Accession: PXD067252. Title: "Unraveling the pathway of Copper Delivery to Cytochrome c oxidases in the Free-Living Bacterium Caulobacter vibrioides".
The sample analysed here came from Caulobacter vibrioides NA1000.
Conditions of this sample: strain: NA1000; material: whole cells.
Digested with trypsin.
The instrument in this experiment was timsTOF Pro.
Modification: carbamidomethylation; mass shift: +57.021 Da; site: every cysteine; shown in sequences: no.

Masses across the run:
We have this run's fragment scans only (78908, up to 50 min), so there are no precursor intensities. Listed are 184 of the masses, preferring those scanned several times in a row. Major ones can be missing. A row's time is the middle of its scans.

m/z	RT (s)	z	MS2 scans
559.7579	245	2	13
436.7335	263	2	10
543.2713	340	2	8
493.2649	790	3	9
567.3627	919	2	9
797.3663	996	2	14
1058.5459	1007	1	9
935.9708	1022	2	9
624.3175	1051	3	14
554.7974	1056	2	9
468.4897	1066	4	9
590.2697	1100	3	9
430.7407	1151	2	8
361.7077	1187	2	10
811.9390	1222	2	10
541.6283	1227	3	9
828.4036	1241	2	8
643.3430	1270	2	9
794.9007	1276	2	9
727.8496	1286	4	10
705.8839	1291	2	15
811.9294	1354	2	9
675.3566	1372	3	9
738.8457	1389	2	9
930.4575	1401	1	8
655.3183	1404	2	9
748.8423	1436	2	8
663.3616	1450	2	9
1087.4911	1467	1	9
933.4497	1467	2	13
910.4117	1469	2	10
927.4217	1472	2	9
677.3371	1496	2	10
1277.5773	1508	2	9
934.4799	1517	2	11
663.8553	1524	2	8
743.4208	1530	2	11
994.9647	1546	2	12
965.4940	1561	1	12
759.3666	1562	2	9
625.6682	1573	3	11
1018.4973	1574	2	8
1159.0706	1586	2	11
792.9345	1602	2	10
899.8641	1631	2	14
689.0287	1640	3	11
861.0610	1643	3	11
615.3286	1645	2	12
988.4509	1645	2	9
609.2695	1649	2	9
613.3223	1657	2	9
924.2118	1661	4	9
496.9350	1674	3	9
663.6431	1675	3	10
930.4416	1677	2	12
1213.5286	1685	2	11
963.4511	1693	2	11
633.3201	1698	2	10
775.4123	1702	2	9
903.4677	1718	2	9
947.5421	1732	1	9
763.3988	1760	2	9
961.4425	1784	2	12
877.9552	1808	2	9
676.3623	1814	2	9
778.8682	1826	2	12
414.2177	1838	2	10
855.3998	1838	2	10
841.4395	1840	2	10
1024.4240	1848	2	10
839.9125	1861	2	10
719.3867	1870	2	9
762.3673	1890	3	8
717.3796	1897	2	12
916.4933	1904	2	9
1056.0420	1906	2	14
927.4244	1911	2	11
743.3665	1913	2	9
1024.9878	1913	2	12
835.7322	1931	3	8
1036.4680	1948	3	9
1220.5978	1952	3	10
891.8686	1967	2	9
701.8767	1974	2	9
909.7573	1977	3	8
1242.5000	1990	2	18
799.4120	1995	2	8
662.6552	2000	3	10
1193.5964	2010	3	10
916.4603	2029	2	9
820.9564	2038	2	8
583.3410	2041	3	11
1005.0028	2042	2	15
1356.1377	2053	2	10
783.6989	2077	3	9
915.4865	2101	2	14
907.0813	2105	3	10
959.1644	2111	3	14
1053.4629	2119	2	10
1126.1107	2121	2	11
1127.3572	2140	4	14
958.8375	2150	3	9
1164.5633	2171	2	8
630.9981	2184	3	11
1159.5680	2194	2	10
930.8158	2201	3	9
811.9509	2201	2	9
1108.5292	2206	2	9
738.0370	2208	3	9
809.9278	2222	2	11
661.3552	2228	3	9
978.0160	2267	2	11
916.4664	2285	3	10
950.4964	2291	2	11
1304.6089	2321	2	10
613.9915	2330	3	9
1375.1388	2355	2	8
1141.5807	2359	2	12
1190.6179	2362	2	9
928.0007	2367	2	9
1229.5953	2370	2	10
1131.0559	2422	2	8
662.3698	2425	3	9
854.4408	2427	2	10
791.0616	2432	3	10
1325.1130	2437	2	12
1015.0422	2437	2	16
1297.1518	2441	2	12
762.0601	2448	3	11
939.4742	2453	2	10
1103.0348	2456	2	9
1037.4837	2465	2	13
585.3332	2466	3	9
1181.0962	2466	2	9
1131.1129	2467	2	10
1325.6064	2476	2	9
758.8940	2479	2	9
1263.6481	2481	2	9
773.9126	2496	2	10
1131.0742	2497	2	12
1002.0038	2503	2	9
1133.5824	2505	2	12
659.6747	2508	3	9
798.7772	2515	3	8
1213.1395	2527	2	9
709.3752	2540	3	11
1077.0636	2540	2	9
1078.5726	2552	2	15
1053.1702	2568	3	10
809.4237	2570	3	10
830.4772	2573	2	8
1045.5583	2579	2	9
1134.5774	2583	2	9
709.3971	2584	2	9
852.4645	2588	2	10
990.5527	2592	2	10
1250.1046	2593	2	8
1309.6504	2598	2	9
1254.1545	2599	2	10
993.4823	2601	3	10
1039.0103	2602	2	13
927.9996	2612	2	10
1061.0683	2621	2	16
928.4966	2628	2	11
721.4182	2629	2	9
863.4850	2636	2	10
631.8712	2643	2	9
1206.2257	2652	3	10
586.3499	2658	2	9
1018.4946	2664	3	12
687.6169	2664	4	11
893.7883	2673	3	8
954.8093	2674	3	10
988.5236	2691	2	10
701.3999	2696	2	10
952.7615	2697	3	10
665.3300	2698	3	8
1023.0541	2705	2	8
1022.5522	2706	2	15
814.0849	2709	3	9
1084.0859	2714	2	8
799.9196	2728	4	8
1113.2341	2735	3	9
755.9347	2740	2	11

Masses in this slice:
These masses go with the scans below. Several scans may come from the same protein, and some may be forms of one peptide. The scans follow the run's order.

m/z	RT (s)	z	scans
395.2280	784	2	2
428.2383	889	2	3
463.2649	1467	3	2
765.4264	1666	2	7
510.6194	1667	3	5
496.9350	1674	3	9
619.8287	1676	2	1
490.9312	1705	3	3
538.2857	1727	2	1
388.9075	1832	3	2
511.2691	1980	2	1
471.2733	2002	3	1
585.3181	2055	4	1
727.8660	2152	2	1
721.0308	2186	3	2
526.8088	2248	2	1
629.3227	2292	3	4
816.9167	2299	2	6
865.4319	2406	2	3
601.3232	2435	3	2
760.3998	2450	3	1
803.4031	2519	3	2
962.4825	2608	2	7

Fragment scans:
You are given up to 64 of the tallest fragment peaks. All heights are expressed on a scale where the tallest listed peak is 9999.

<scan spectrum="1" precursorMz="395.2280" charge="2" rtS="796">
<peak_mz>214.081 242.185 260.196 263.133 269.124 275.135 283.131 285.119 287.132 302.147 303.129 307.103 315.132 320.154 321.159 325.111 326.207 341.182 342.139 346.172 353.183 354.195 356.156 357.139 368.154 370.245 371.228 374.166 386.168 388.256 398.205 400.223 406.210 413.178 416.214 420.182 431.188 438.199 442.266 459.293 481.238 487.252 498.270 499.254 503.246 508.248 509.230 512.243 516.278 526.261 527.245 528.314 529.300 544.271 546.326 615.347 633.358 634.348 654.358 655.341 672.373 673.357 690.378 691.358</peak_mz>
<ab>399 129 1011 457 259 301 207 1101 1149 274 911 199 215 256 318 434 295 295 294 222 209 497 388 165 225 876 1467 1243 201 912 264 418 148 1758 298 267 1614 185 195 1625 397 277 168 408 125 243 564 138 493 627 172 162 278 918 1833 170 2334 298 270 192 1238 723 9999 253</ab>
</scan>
Peak assignments: 242.185 = y2-H2O+; 260.196 = y2+; 303.129 = GSSA internal; 370.245 = y3-H2O+; 371.228 = y3-NH3+; 374.166 = SSAQ internal; 388.256 = y3+; 400.223 = SAQI internal; 442.266 = y4-NH3+; 459.293 = y4+; 512.243 = b6-H2O+; 528.314 = y5-H2O+; 529.300 = y5-NH3+; 546.326 = y5+; 615.347 = y6-H2O+; 633.358 = y6+; 672.373 = y7-H2O+; 673.357 = y7-NH3+; 690.378 = y7+
Suggested sequence: VGSSAQIK (prob. 0.99)
Source protein: ATP synthase subunit alpha (atpA, B8H5I2)

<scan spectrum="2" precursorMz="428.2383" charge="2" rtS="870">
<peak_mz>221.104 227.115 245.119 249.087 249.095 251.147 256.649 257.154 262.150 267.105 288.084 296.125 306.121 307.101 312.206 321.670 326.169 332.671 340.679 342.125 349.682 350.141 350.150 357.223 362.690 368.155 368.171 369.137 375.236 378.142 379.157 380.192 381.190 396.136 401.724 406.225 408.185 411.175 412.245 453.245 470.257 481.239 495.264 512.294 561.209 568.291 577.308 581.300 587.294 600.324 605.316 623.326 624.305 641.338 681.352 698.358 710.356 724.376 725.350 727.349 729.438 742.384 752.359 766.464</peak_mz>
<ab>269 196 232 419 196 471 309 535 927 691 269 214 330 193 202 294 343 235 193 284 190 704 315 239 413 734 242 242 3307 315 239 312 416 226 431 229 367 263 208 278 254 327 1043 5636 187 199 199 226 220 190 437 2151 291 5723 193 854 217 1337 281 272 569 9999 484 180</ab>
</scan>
Peak assignments: 256.649 = y4++; 262.150 = y2+; 326.169 = b3-H2O+; 357.223 = y3-H2O+; 362.690 = y6-H2O++; 368.155 = TEH internal; 375.236 = y3+; 380.192 = EHL internal; 453.245 = a4+; 481.239 = b4+; 495.264 = y4-NH3+; 512.294 = y4+; 623.326 = y5-H2O+; 624.305 = y5-NH3+; 641.338 = y5+; 681.352 = b6+; 724.376 = y6-H2O+; 725.350 = y6-NH3+; 742.384 = y6+
Suggested sequence: ITEHLSR (prob. 0.99)
Source protein: ADP/GDP-polyphosphate phosphotransferase (ppk2, A0A0H3CBT8)

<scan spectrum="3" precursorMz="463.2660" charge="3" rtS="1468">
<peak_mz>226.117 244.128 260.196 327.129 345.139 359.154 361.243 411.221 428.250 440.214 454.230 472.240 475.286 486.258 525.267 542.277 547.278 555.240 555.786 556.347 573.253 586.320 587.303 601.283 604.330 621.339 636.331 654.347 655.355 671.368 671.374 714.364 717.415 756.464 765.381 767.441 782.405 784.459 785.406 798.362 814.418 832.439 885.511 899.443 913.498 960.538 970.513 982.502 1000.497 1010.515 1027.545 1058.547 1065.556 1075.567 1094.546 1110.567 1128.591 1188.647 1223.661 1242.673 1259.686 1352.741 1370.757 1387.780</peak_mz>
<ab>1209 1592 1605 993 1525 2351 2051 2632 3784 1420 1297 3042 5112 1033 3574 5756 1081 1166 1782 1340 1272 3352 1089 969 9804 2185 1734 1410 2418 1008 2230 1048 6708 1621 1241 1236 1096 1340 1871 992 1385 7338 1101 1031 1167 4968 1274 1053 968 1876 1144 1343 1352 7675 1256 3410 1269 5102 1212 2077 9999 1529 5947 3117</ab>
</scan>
Peak assignments: 244.128 = DK internal; 260.196 = y2+; 327.129 = ENT-H2O internal; 345.139 = ENT internal; 359.154 = DKD internal; 361.243 = y3+; 411.221 = b4-NH3+; 428.250 = b4+; 472.240 = LDKD internal; 475.286 = y4+; 486.258 = KDLE internal; 555.786 = b10-H2O++; 556.347 = b5+; 586.320 = y5-H2O+; 587.303 = y5-NH3+; 604.330 = y5+; 621.339 = b11++; 654.347 = b6-NH3+; 671.374 = b6+; 717.415 = y6+; 756.464 = a7+; 767.441 = b7-NH3+; 784.459 = b7+; 832.439 = y7+; 913.498 = b8+; 960.538 = y8+; 1010.515 = b9-NH3+; 1027.545 = b9+; 1058.547 = y9-NH3+; 1075.567 = y9+; 1110.567 = b10-H2O+; 1128.591 = b10+; 1188.647 = y10+; 1223.661 = b11-H2O+; 1242.673 = y11-NH3+; 1259.686 = y11+; 1387.780 = p+
Suggested sequence: KALDKDLENTLK (prob. 0.99)
Source protein: ATP synthase subunit alpha (atpA, B8H5I2)

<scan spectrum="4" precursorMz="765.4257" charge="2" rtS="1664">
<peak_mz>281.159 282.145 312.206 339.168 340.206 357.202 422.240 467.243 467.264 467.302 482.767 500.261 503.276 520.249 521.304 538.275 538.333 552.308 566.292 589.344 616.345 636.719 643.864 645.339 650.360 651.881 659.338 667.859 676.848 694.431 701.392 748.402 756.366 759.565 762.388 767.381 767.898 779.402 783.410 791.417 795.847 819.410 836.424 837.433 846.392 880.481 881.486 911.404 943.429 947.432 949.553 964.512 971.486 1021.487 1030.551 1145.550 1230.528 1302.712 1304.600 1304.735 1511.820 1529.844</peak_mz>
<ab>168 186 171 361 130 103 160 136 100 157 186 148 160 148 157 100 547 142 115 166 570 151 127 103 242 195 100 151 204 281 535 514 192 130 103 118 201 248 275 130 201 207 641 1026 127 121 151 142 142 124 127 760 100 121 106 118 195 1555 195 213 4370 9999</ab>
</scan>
Peak assignments: 281.159 = b3-H2O+; 282.145 = b3-NH3+; 339.168 = b4-NH3+; 482.767 = y8++; 520.249 = y4-NH3+; 616.345 = y11++; 650.360 = y5+; 694.431 = b7+; 701.392 = y13++; 762.388 = y6-NH3+; 779.402 = y6+; 819.410 = y7-NH3+; 836.424 = y7+; 880.481 = b9+; 964.512 = y8+; 1302.712 = y12+; 1529.844 = p+
Suggested sequence: QVAGPIKGELAQYR (prob. 0.99)
Source protein: ATP synthase subunit alpha (atpA, B8H5I2)

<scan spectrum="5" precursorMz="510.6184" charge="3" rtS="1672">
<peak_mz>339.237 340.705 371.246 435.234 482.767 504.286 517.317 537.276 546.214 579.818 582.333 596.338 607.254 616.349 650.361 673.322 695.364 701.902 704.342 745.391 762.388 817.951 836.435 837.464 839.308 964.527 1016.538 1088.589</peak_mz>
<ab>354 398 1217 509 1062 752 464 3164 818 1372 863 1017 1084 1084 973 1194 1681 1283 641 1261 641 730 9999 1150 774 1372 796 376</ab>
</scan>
The same neutral mass as scan 4, at another charge and at about the same time. Recurring here: that scan's y5+, y7+, y8+, y8++ and y11++.
Peak assignments: 435.234 = b5-H2O+; 482.767 = y8++; 537.276 = y4+; 616.349 = y11++; 650.361 = y5+; 762.388 = y6-NH3+; 836.435 = y7+; 964.527 = y8+
Suggested sequence: QVAGPIKGELAQYR (prob. 0.90)
Source protein: ATP synthase subunit alpha (atpA, B8H5I2)

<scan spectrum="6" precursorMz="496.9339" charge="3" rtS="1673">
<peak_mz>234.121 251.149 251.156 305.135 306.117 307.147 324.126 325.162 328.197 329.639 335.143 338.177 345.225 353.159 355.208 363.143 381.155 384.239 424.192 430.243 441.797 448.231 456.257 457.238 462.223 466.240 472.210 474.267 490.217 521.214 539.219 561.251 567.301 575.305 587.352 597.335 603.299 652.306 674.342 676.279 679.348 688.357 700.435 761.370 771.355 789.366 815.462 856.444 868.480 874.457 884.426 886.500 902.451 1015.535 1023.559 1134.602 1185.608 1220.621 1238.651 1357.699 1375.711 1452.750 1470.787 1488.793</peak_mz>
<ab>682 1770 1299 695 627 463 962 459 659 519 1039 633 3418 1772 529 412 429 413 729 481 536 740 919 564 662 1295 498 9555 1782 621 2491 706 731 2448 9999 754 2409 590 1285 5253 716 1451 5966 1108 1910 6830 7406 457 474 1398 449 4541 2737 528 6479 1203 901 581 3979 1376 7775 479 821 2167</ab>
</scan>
Peak assignments: 251.149 = b2+; 328.197 = y3-NH3+; 345.225 = y3+; 353.159 = HSQ internal; 424.192 = SQHA internal; 448.231 = b4-H2O+; 456.257 = y4-H2O+; 457.238 = y4-NH3+; 466.240 = b4+; 474.267 = y4+; 490.217 = HSQH internal; 567.301 = y10-H2O++; 575.305 = a5+; 587.352 = y5+; 603.299 = b5+; 674.342 = b6+; 679.348 = y12-H2O++; 688.357 = y12++; 700.435 = y6+; 761.370 = a7+; 771.355 = b7-H2O+; 789.366 = b7+; 815.462 = y7+; 868.480 = y8-H2O+; 874.457 = a8+; 886.500 = y8+; 902.451 = b8+; 1015.535 = b9+; 1023.559 = y9+; 1134.602 = y10-NH3+; 1238.651 = y11+; 1357.699 = y12-H2O+; 1375.711 = y12+; 1488.793 = p+
Suggested sequence: LHSQHADLLEGIR (prob. 0.99)
Source protein: ATP synthase subunit alpha (atpA, B8H5I2)

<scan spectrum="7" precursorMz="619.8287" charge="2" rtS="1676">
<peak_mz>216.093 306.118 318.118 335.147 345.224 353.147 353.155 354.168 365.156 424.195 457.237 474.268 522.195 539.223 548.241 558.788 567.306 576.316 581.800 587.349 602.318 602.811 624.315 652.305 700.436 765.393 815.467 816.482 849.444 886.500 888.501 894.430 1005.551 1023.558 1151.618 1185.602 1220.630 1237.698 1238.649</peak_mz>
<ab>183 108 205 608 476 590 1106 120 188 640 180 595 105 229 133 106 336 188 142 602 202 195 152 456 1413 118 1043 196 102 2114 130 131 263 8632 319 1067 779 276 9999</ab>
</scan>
Compared with scan 6, this peptide measures about 250.14 Da lighter. The peaks in common include that scan's y3+, y4+, y5+, y6+, y7+, y8+ and y9+. Moved by the same mass: scan 6's b5+ to 353.155 (b3+ here), b6+ to 424.195 (b4+ here), b7+ to 539.223 (b5+ here), b8+ to 652.305 (b6+ here), b9+ to 765.393 (b7+ here).
Peak assignments: 335.147 = b3-H2O+; 345.224 = y3+; 353.155 = b3+; 424.195 = b4+; 457.237 = y4-NH3+; 474.268 = y4+; 522.195 = b5-NH3+; 539.223 = b5+; 567.306 = y10-H2O++; 576.316 = y10++; 587.349 = y5+; 624.315 = a6+; 652.305 = b6+; 700.436 = y6+; 765.393 = b7+; 815.467 = y7+; 886.500 = y8+; 894.430 = b8+; 1005.551 = y9-H2O+; 1023.558 = y9+; 1151.618 = y10+; 1238.649 = p+
Suggested sequence: SQHADLLEGIR (prob. 0.99)
Source protein: ATP synthase subunit alpha (atpA, B8H5I2)

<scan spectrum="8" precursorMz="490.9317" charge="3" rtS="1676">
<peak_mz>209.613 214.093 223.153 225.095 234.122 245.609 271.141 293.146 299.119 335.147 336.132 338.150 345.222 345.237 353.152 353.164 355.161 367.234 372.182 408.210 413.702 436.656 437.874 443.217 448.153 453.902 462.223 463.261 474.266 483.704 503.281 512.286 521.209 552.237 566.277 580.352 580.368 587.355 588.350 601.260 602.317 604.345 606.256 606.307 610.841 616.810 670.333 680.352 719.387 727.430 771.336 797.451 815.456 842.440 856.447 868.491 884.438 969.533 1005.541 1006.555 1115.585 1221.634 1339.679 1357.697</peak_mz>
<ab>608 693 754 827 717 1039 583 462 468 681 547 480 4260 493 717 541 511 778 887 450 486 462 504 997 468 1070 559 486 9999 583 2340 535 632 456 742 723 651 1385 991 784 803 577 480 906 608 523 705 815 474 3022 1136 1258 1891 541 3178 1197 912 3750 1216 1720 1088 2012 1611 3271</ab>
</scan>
Peak assignments: no assignments
Suggested sequence: no confident match

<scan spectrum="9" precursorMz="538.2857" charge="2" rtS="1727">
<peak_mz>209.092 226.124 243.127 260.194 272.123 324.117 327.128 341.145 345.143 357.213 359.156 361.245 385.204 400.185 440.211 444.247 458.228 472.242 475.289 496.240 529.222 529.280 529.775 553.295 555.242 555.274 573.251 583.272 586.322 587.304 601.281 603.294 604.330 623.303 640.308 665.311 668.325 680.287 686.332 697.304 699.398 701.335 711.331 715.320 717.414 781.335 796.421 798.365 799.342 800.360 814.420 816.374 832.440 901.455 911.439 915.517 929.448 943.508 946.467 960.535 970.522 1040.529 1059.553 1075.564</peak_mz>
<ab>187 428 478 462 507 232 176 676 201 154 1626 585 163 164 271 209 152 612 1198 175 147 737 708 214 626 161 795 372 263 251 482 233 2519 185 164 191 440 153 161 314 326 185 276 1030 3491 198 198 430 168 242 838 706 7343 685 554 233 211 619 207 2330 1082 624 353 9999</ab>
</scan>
Compared with scan 3, the neutral mass is about 312.22 Da lighter. The peaks in common include scan 3's y2+, y3+, y4+, y5+, y6+, y7+ and y8+. Shifted by that mass: scan 3's b6+ to 359.156 (b3+ here), b7+ to 472.242 (b4+ here), b8+ to 601.281 (b5+ here), b9+ to 715.320 (b6+ here), b10+ to 816.374 (b7+ here).
Peak assignments: 260.194 = y2+; 327.128 = ENT-H2O internal; 341.145 = b3-H2O+; 345.143 = ENT internal; 357.213 = KDL internal; 359.156 = b3+; 361.245 = y3+; 444.247 = a4+; 458.228 = LENT internal; 472.242 = b4+; 475.289 = y4+; 529.280 = p-H2O++; 529.775 = p-NH3++; 583.272 = b5-H2O+; 586.322 = y5-H2O+; 587.304 = y5-NH3+; 601.281 = b5+; 604.330 = y5+; 697.304 = b6-H2O+; 699.398 = y6-H2O+; 715.320 = b6+; 717.414 = y6+; 798.365 = b7-H2O+; 799.342 = b7-NH3+; 814.420 = y7-H2O+; 816.374 = b7+; 832.440 = y7+; 911.439 = b8-H2O+; 929.448 = b8+; 943.508 = y8-NH3+; 960.535 = y8+; 1075.564 = p+
Suggested sequence: DKDLENTLK (prob. 0.99)
Source protein: ATP synthase subunit alpha (atpA, B8H5I2)

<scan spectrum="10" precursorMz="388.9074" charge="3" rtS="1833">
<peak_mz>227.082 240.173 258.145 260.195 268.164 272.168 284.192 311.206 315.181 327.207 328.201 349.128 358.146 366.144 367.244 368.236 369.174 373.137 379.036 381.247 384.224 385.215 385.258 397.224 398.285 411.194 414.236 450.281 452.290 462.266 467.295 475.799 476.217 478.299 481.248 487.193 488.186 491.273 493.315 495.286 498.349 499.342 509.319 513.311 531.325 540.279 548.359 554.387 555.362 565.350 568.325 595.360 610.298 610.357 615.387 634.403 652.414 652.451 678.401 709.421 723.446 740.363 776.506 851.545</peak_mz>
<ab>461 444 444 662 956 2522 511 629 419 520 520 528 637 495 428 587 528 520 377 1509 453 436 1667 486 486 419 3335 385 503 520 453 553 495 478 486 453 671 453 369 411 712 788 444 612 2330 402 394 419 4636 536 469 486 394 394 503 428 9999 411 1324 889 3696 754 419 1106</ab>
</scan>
Peak assignments: 268.164 = PGI internal; 272.168 = y2+; 367.244 = y3-H2O+; 368.236 = y3-NH3+; 381.247 = PGII internal; 385.258 = y3+; 414.236 = DVKA internal; 467.295 = y9-NH3++; 478.299 = PGIIP internal; 495.286 = b5-H2O+; 498.349 = y4+; 513.311 = b5+; 555.362 = y5+; 610.357 = b6+; 652.414 = y6+; 723.446 = y7+; 851.545 = y8+
Suggested sequence: VDVKAPGIIPR (prob. 0.99)
Source protein: ATP synthase subunit alpha (atpA, B8H5I2)

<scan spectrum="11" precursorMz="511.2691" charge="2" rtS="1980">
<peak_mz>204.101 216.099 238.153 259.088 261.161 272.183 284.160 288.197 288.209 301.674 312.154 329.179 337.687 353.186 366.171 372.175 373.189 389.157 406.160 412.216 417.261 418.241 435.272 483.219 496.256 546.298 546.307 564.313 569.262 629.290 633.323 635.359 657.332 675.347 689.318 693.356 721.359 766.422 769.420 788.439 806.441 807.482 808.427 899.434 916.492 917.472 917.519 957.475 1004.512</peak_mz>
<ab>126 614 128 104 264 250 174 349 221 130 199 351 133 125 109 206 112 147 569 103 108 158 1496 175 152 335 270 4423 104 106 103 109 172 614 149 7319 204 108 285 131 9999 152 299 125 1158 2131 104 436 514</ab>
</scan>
Peak assignments: 216.099 = b2+; 261.161 = FI internal; 312.154 = b3-NH3+; 329.179 = b3+; 372.175 = IEE internal; 406.160 = EEF internal; 417.261 = y3-H2O+; 418.241 = y3-NH3+; 435.272 = y3+; 546.307 = y4-H2O+; 564.313 = y4+; 569.262 = b5-H2O+; 675.347 = y5-H2O+; 693.356 = y5+; 806.441 = y6+; 916.492 = y7-H2O+; 917.472 = y7-NH3+
Suggested sequence: SQIEEFIR (prob. 0.99)
Source protein: 4-hydroxyphenylpyruvate dioxygenase (CCNA_02616, A0A0H3CB33)

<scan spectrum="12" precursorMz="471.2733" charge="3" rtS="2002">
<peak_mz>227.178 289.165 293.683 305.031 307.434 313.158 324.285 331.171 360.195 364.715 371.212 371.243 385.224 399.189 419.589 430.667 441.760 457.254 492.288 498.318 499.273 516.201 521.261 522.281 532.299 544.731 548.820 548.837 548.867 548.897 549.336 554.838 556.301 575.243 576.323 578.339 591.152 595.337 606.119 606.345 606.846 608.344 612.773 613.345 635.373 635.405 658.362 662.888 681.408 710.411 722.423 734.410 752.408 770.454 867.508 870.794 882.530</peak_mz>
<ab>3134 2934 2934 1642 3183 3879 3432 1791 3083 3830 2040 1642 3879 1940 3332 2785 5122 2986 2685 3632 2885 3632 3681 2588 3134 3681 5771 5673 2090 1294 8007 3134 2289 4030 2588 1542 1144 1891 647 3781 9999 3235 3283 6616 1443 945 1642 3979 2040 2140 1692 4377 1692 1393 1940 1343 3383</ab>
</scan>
Peak assignments: 360.195 = y3+; 385.224 = y7++; 399.189 = b4-H2O+; 441.760 = y8++; 498.318 = y9++; 499.273 = y4-NH3+; 548.837 = y10++; 556.301 = y5-NH3+; 606.345 = y11++; 662.888 = y12++; 752.408 = y7-NH3+; 882.530 = y8+
Suggested sequence: SIDTLIPVGRGQR (prob. 0.99)
Source protein: ATP synthase subunit alpha (atpA, B8H5I2)

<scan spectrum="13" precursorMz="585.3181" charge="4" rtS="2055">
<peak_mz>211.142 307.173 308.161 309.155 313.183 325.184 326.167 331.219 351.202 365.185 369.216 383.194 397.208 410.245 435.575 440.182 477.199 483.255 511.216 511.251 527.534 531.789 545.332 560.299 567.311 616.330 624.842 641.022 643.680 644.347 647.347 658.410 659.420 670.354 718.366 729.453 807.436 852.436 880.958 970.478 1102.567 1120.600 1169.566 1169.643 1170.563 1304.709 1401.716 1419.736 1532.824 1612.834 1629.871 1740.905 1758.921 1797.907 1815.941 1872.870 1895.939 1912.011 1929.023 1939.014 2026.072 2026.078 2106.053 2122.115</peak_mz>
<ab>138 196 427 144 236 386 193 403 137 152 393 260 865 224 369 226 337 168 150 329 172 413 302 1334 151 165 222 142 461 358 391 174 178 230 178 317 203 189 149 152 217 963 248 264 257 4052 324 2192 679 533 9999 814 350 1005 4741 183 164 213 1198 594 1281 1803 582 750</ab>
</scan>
Peak assignments: 211.142 = PL internal; 313.183 = b3+; 331.219 = y2+; 383.194 = PIDG internal; 397.208 = PLGE internal; 410.245 = b4+; 435.575 = y11+++; 531.789 = y8++; 560.299 = y9++; 643.680 = y17+++; 644.347 = y11-NH3++; 852.436 = y6+; 880.958 = b17-NH3++; 1102.567 = y9-NH3+; 1304.709 = y11+; 1401.716 = y12-H2O+; 1419.736 = y12+; 1532.824 = y13+; 1612.834 = y14-NH3+; 1629.871 = y14+; 1740.905 = y15-H2O+; 1758.921 = y15+; 1797.907 = y16-H2O+; 1815.941 = y16+; 1912.011 = y17-NH3+; 1929.023 = y17+; 2026.072 = y18+; 2122.115 = y19-H2O+
Suggested sequence: VVNPLGEPIDGKGPIQYTERR (prob. 0.99)
Source protein: ATP synthase subunit alpha (atpA, B8H5I2)

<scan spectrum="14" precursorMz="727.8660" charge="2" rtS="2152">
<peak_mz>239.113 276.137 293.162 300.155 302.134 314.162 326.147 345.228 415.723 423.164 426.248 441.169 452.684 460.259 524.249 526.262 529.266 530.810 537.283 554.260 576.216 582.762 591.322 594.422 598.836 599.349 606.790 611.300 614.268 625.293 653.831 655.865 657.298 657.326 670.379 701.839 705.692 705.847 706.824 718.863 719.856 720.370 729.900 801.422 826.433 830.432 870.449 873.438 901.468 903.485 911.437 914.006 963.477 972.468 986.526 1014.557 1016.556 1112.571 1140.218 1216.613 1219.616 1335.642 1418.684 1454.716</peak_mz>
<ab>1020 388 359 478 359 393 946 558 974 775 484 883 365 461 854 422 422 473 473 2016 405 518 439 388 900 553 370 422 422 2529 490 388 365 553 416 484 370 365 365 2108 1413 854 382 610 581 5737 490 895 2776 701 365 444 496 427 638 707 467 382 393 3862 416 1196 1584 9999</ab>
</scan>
Peak assignments: 239.113 = b2+; 300.155 = DIA internal; 326.147 = b3+; 415.723 = y6++; 423.164 = b4-H2O+; 441.169 = b4+; 526.262 = a5+; 554.260 = b5+; 625.293 = b6+; 718.863 = p-H2O++; 830.432 = y6+; 901.468 = y7+; 1014.557 = y8+; 1112.571 = y9-NH3+; 1216.613 = y10+; 1335.642 = y11-H2O+; 1454.716 = p+
Suggested sequence: THSDIAPWICVR (prob. 0.90)
Source protein: ADP/GDP-polyphosphate phosphotransferase (ppk2, A0A0H3CBT8)

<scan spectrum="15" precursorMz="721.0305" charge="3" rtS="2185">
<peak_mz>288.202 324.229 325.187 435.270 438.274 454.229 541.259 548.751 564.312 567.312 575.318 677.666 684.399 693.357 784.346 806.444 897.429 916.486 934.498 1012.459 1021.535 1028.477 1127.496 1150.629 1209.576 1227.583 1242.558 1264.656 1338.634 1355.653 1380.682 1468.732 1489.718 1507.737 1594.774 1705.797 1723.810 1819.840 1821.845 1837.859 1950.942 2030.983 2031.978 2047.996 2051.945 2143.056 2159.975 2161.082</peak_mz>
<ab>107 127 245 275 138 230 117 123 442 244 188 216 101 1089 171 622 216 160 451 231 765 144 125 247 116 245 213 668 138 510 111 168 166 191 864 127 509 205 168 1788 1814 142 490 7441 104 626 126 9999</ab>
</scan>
Compared with scan 11, this peptide measures about 1139.55 Da heavier. Shared peaks include that scan's y3+, y4+, y5+ and y6+. Shifted by that mass: that scan's b2+ to 1355.653 (b12+ here), b3+ to 1468.732 (b13+ here).
Peak assignments: 288.202 = y2+; 324.229 = b3+; 325.187 = PLN internal; 435.270 = y3+; 438.274 = b4+; 454.229 = PLNE internal; 541.259 = PLNES internal; 564.312 = y4+; 567.312 = b5+; 575.318 = y9++; 693.357 = y5+; 806.444 = y6+; 897.429 = b8+; 916.486 = y7-H2O+; 934.498 = y7+; 1012.459 = b9+; 1021.535 = y8+; 1209.576 = b11-H2O+; 1227.583 = b11+; 1264.656 = y10+; 1338.634 = b12-NH3+; 1355.653 = b12+; 1468.732 = b13+; 1489.718 = y12-H2O+; 1507.737 = y12+; 1594.774 = y13+; 1705.797 = y14-H2O+; 1723.810 = y14+; 1819.840 = y15-H2O+; 1837.859 = y15+; 1950.942 = y16+; 2030.983 = y17-NH3+; 2047.996 = y17+; 2161.082 = p+
Suggested sequence: IPLNESQDDKSQIEEFIR (prob. 0.99)
Source protein: 4-hydroxyphenylpyruvate dioxygenase (CCNA_02616, A0A0H3CB33)

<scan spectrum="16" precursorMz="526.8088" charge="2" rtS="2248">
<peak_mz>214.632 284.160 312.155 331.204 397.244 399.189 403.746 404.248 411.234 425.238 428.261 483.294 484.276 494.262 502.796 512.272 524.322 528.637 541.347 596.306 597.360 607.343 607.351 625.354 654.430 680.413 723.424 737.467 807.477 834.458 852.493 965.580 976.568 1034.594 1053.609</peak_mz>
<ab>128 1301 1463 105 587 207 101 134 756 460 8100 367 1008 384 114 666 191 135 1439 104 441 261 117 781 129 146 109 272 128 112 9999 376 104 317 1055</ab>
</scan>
Peak assignments: 312.155 = IDT[Dehydrated] internal; 399.189 = b4+; 411.234 = y4-NH3+; 425.238 = IDT[Dehydrated]L internal; 428.261 = y4+; 483.294 = y9++; 484.276 = a5+; 494.262 = b5-H2O+; 512.272 = b5+; 524.322 = y5-NH3+; 541.347 = y5+; 597.360 = a6+; 607.343 = b6-H2O+; 625.354 = b6+; 654.430 = y6+; 737.467 = y7+; 852.493 = y8+; 965.580 = y9+
Suggested sequence: SIDT[Dehydrated]LIPVGR (prob. 0.75) / SID[Dehydrated]TLIPVGR (prob. 0.15)
Source protein: ATP synthase subunit alpha (atpA, B8H5I2)

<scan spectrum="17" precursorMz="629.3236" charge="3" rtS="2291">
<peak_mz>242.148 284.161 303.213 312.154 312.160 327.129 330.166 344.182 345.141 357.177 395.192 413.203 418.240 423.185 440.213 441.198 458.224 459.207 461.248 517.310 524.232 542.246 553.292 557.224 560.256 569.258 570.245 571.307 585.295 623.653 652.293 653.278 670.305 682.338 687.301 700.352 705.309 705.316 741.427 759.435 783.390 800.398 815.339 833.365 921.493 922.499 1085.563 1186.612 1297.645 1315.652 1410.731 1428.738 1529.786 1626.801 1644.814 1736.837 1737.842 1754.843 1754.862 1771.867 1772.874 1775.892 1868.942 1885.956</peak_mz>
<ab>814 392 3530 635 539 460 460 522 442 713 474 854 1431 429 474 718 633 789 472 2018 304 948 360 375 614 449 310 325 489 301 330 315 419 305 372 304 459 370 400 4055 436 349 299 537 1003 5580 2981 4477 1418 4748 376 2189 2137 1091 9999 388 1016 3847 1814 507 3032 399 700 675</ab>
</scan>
Peak assignments: 242.148 = b2+; 303.213 = y2+; 312.154 = DTI-H2O internal; 327.129 = QDT-H2O internal; 330.166 = DTI internal; 344.182 = TIE internal; 345.141 = QDT internal; 357.177 = b3+; 418.240 = y3+; 440.213 = b4-H2O+; 441.198 = b4-NH3+; 458.224 = b4+; 459.207 = DTIE internal; 517.310 = y4+; 557.224 = ETYY internal; 569.258 = YYEL internal; 571.307 = b5+; 585.295 = y9-NH3++; 623.653 = p-NH3+++; 682.338 = b6-H2O+; 700.352 = b6+; 741.427 = y6-H2O+; 759.435 = y6+; 783.390 = b7-H2O+; 922.499 = y7+; 1085.563 = y8+; 1186.612 = y9+; 1297.645 = y10-H2O+; 1315.652 = y10+; 1410.731 = y11-H2O+; 1428.738 = y11+; 1529.786 = y12+; 1626.801 = y13-H2O+; 1644.814 = y13+; 1754.862 = y14-H2O+; 1772.874 = y14+; 1885.956 = p+
Suggested sequence: LQDTIETYYELVDKR (prob. 0.99)
Source protein: 4-hydroxyphenylpyruvate dioxygenase (CCNA_02616, A0A0H3CB33)

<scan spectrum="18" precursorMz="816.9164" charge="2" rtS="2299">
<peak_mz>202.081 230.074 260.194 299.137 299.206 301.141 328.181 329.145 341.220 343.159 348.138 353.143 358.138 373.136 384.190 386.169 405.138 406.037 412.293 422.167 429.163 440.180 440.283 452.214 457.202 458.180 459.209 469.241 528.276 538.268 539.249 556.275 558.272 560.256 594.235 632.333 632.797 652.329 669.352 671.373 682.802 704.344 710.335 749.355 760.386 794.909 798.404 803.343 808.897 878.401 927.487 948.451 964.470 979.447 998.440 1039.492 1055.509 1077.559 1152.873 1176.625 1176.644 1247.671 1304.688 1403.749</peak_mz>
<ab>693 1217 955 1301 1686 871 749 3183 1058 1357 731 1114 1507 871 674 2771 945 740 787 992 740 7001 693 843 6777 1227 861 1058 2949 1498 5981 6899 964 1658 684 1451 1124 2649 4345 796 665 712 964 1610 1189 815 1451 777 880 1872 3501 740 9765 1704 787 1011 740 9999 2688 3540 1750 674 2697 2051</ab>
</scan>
Peak assignments: 202.081 = a2+; 230.074 = b2+; 260.194 = y2+; 329.145 = b3+; 341.220 = GAVI internal; 373.136 = DQE internal; 386.169 = b4+; 440.180 = b5-NH3+; 457.202 = b5+; 528.276 = a6+; 538.268 = b6-H2O+; 539.249 = b6-NH3+; 556.275 = b6+; 632.333 = y5+; 652.329 = b7-NH3+; 669.352 = b7+; 760.386 = y6+; 798.404 = b8-H2O+; 964.470 = y8+; 1077.559 = y9+; 1176.625 = y10+; 1247.671 = y11+; 1304.688 = y12+; 1403.749 = y13+
Suggested sequence: DNVGAVIFGQDQEIK (prob. 0.99)
Source protein: ATP synthase subunit alpha (atpA, B8H5I2)

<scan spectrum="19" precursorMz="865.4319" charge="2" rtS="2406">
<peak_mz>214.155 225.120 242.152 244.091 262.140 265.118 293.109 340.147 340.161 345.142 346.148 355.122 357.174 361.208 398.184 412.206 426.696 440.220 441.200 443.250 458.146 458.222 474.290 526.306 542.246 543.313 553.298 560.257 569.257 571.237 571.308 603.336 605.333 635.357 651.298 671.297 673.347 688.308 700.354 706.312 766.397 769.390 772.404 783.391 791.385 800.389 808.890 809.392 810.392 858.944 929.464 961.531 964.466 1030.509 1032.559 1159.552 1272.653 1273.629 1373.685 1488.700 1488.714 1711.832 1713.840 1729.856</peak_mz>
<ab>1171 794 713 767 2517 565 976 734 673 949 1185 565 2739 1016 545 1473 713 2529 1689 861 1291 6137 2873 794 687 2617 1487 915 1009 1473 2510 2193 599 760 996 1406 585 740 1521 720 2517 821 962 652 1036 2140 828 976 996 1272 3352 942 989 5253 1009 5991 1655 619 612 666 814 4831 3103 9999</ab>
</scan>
Relative to scan 17, the neutral mass is about 156.10 Da lighter. Recurring here: scan 17's b2+, b3+, b4+, b5+ and b6+. Moved by the same mass: scan 17's y3+ to 262.140 (y2+ here), y4+ to 361.208 (y3+ here), y6+ to 603.336 (y5+ here), y7+ to 766.397 (y6+ here), y8+ to 929.464 (y7+ here).
Peak assignments: 214.155 = a2+; 225.120 = b2-NH3+; 242.152 = b2+; 244.091 = QD internal; 262.140 = y2+; 265.118 = TY internal; 340.147 = b3-NH3+; 345.142 = QDT internal; 357.174 = b3+; 361.208 = y3+; 440.220 = b4-H2O+; 441.200 = b4-NH3+; 458.222 = b4+; 474.290 = y4+; 543.313 = a5+; 553.298 = b5-H2O+; 569.257 = YYEL internal; 571.308 = b5+; 603.336 = y5+; 700.354 = b6+; 766.397 = y6+; 783.391 = b7-H2O+; 808.890 = y13++; 809.392 = y13++ M+1; 929.464 = y7+; 964.466 = b8+; 1030.509 = y8+; 1159.552 = y9+; 1272.653 = y10+; 1373.685 = y11+; 1488.714 = y12+; 1729.856 = p+
Suggested sequence: LQDTIETYYELVDK (prob. 0.99)
Source protein: 4-hydroxyphenylpyruvate dioxygenase (CCNA_02616, A0A0H3CB33)

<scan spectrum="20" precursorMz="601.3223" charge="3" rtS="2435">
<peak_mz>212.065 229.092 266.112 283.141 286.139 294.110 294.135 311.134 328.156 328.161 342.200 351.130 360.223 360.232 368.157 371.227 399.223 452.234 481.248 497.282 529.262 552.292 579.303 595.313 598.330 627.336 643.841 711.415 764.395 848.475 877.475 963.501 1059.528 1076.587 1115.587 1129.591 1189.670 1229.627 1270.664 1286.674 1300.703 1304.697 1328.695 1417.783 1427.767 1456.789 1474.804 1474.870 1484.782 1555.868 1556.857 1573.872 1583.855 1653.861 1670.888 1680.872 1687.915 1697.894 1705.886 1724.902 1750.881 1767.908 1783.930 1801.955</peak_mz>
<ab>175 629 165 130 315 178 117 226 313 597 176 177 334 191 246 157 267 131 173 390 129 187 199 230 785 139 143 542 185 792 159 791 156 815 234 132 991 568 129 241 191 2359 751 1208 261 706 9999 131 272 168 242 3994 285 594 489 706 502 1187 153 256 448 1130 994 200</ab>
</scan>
Peak assignments: 212.065 = b2-NH3+; 229.092 = b2+; 286.139 = GLD internal; 311.134 = b3-NH3+; 328.161 = b3+; 342.200 = LDL internal; 360.223 = y3+; 368.157 = b4-NH3+; 399.223 = GLDL internal; 497.282 = y4+; 598.330 = y5+; 643.841 = y11-H2O++; 711.415 = y6+; 848.475 = y7+; 963.501 = y8+; 1076.587 = y9+; 1189.670 = y10+; 1304.697 = y11+; 1417.783 = y12+; 1456.789 = y13-H2O+; 1474.804 = y13+; 1555.868 = y14-H2O+; 1556.857 = y14-NH3+; 1573.872 = y14+; 1670.888 = y15-NH3+; 1687.915 = y15+; 1801.955 = p+
Suggested sequence: NNVGLDLLDHLTHNVK (prob. 0.99)
Source protein: 4-hydroxyphenylpyruvate dioxygenase (CCNA_02616, A0A0H3CB33)

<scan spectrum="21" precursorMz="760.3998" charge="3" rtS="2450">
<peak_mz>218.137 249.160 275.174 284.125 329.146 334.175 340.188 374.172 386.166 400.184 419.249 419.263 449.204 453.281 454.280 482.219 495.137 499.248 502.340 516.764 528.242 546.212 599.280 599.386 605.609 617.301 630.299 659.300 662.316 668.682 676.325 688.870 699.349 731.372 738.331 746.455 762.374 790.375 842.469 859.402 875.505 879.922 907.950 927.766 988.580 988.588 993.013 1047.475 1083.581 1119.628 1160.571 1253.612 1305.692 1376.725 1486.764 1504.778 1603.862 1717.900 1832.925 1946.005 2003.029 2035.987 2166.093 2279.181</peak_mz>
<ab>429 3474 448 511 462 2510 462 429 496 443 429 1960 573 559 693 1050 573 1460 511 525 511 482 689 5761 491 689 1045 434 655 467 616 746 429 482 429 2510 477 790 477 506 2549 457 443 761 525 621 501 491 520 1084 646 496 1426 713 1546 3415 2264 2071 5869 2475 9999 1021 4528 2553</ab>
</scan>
Peak assignments: 249.160 = a2+; 329.146 = DNV internal; 334.175 = b3+; 374.172 = EFP internal; 386.166 = QAGE internal; 400.184 = GLDN internal; 449.204 = YGLD internal; 453.281 = PKAGV internal; 502.340 = y5+; 599.386 = y6+; 659.300 = b6-NH3+; 676.325 = b6+; 688.870 = y13++; 746.455 = y7+; 875.505 = y8+; 907.950 = y17-H2O++; 988.580 = y9+; 993.013 = y19-H2O++; 1119.628 = y10+; 1160.571 = b11+; 1305.692 = y12+; 1376.725 = y13+; 1486.764 = y14-H2O+; 1504.778 = y14+; 1603.862 = y15+; 1717.900 = y16+; 1832.925 = y17+; 1946.005 = y18+; 2003.029 = y19+; 2166.093 = y20+; 2279.181 = p+
Suggested sequence: IYGLDNVQAGEMLEFPKAGVK (prob. 0.99)
Source protein: ATP synthase subunit alpha (atpA, B8H5I2)

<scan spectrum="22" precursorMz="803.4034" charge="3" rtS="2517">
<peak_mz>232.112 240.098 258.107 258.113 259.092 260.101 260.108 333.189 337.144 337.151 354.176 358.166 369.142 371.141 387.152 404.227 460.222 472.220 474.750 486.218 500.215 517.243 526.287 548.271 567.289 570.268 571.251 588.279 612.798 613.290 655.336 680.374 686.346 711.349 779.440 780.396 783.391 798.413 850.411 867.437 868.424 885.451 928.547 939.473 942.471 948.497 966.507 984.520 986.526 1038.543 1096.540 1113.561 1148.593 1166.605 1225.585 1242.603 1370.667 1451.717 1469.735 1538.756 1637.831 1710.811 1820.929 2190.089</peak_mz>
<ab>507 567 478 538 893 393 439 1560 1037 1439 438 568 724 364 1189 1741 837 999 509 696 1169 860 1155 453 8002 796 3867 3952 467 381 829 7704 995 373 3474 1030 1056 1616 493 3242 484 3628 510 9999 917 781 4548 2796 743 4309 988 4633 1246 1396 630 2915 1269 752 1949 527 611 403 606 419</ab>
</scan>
Peak assignments: 232.112 = VC-CO internal; 240.098 = EQ-H2O internal; 258.107 = EQ internal; 259.092 = EE internal; 260.108 = VC internal; 333.189 = y3+; 337.151 = b3-NH3+; 354.176 = b3+; 369.142 = EEQ-H2O internal; 387.152 = EEQ internal; 404.227 = y4+; 460.222 = PQYA internal; 486.218 = VEEQ internal; 500.215 = b4-NH3+; 517.243 = b4+; 526.287 = PLSVE internal; 567.289 = y5+; 570.268 = b5-H2O+; 571.251 = b5-NH3+; 588.279 = b5+; 655.336 = PLSVEE internal; 680.374 = y6+; 779.440 = y7+; 798.413 = b7+; 867.437 = b8-H2O+; 868.424 = b8-NH3+; 885.451 = b8+; 939.473 = y8+; 966.507 = b9-H2O+; 984.520 = b9+; 1038.543 = y9+; 1096.540 = b10-NH3+; 1113.561 = b10+; 1148.593 = y10-H2O+; 1166.605 = y10+; 1225.585 = b11-NH3+; 1242.603 = b11+; 1370.667 = b12+; 1451.717 = b13-H2O+; 1469.735 = b13+; 1710.811 = b15-H2O+; 1820.929 = y16+
Suggested sequence: QPQYAPLSVEEQVCVIYAGTR (prob. 0.99)
Source protein: ATP synthase subunit alpha (atpA, B8H5I2)

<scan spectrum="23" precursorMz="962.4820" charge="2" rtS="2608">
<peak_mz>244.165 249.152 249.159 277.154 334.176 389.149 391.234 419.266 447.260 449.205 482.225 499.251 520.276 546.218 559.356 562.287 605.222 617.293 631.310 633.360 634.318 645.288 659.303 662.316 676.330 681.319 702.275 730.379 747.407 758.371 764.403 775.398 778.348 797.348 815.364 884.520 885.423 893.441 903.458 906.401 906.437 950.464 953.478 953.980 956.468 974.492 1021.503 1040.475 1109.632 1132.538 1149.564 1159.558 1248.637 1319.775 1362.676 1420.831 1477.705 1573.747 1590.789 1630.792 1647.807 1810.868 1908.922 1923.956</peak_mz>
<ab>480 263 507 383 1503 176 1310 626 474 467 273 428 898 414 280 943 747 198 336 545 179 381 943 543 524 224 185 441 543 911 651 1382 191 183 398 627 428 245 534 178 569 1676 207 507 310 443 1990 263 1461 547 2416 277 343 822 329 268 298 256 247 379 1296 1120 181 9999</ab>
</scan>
Against scan 21, this peptide measures about 355.23 Da lighter. Shared peaks include that scan's b3+ and b6+. Shifted by that mass: that scan's y6+ to 244.165 (y2+ here), y7+ to 391.234 (y3+ here), y8+ to 520.276 (y4+ here), y9+ to 633.360 (y5+ here), y10+ to 764.403 (y6+ here).
Peak assignments: 244.165 = y2+; 249.159 = a2+; 277.154 = b2+; 334.176 = b3+; 389.149 = AGEM internal; 391.234 = y3+; 419.266 = a4+; 447.260 = b4+; 449.205 = YGLD internal; 520.276 = y4+; 562.287 = b5+; 633.360 = y5+; 659.303 = b6-NH3+; 676.330 = b6+; 747.407 = a7+; 758.371 = b7-NH3+; 764.403 = y6+; 775.398 = b7+; 893.441 = y7+; 903.458 = b8+; 950.464 = y8+; 953.478 = p-H2O++; 974.492 = b9+; 1021.503 = y9+; 1132.538 = y10-NH3+; 1149.564 = y10+; 1248.637 = y11+; 1362.676 = y12+; 1477.705 = y13+; 1573.747 = y14-NH3+; 1590.789 = y14+; 1630.792 = y15-NH3+; 1647.807 = y15+; 1810.868 = y16+; 1923.956 = p+
Suggested sequence: IYGLDNVQAGEMLEFPK (prob. 0.99)
Source protein: ATP synthase subunit alpha (atpA, B8H5I2)

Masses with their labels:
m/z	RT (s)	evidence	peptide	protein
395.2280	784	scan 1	VGSSAQIK	atpA
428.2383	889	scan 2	ITEHLSR	ppk2
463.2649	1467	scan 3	KALDKDLENTLK	atpA
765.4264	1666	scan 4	QVAGPIKGELAQYR	atpA
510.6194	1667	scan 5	QVAGPIKGELAQYR	atpA
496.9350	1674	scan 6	LHSQHADLLEGIR	atpA
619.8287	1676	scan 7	SQHADLLEGIR	atpA
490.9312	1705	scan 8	unknown	-
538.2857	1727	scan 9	DKDLENTLK	atpA
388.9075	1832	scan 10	VDVKAPGIIPR	atpA
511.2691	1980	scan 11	SQIEEFIR	4-hydroxyphenylpyruvate dioxygenase (A0A0H3CB33)
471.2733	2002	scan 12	SIDTLIPVGRGQR	atpA
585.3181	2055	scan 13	VVNPLGEPIDGKGPIQYTERR	atpA
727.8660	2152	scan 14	THSDIAPWICVR	ppk2
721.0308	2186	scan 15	IPLNESQDDKSQIEEFIR	4-hydroxyphenylpyruvate dioxygenase (A0A0H3CB33)
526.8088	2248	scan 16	SIDT[Dehydrated]LIPVGR (site uncertain)	atpA
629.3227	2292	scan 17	LQDTIETYYELVDKR	4-hydroxyphenylpyruvate dioxygenase (A0A0H3CB33)
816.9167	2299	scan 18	DNVGAVIFGQDQEIK	atpA
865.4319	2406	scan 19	LQDTIETYYELVDK	4-hydroxyphenylpyruvate dioxygenase (A0A0H3CB33)
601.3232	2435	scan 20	NNVGLDLLDHLTHNVK	4-hydroxyphenylpyruvate dioxygenase (A0A0H3CB33)
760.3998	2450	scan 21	IYGLDNVQAGEMLEFPKAGVK	atpA
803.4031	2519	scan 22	QPQYAPLSVEEQVCVIYAGTR	atpA
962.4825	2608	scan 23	IYGLDNVQAGEMLEFPK	atpA

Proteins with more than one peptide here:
- Scans 1, 3, 4, 5, 6, 7, 9, 10, 12, 13, 16, 18, 21, 22 and 23: 14 peptides of ATP synthase subunit alpha (atpA, B8H5I2). These scans cover residues 41-61, 70-84, 108-128, 130-140, 153-165, 375-382, 386-399, 431-451, 473-485 and 488-499 of its 510 residues.
- Scans 2 and 14: 2 peptides of ADP/GDP-polyphosphate phosphotransferase (ppk2, A0A0H3CBT8). These scans cover residues 51-57 and 191-202 of its 253 residues.
- Scans 11, 15, 17, 19 and 20: 5 peptides of 4-hydroxyphenylpyruvate dioxygenase (CCNA_02616, A0A0H3CB33). These scans cover residues 155-170, 216-233 and 264-278 of its 357 residues.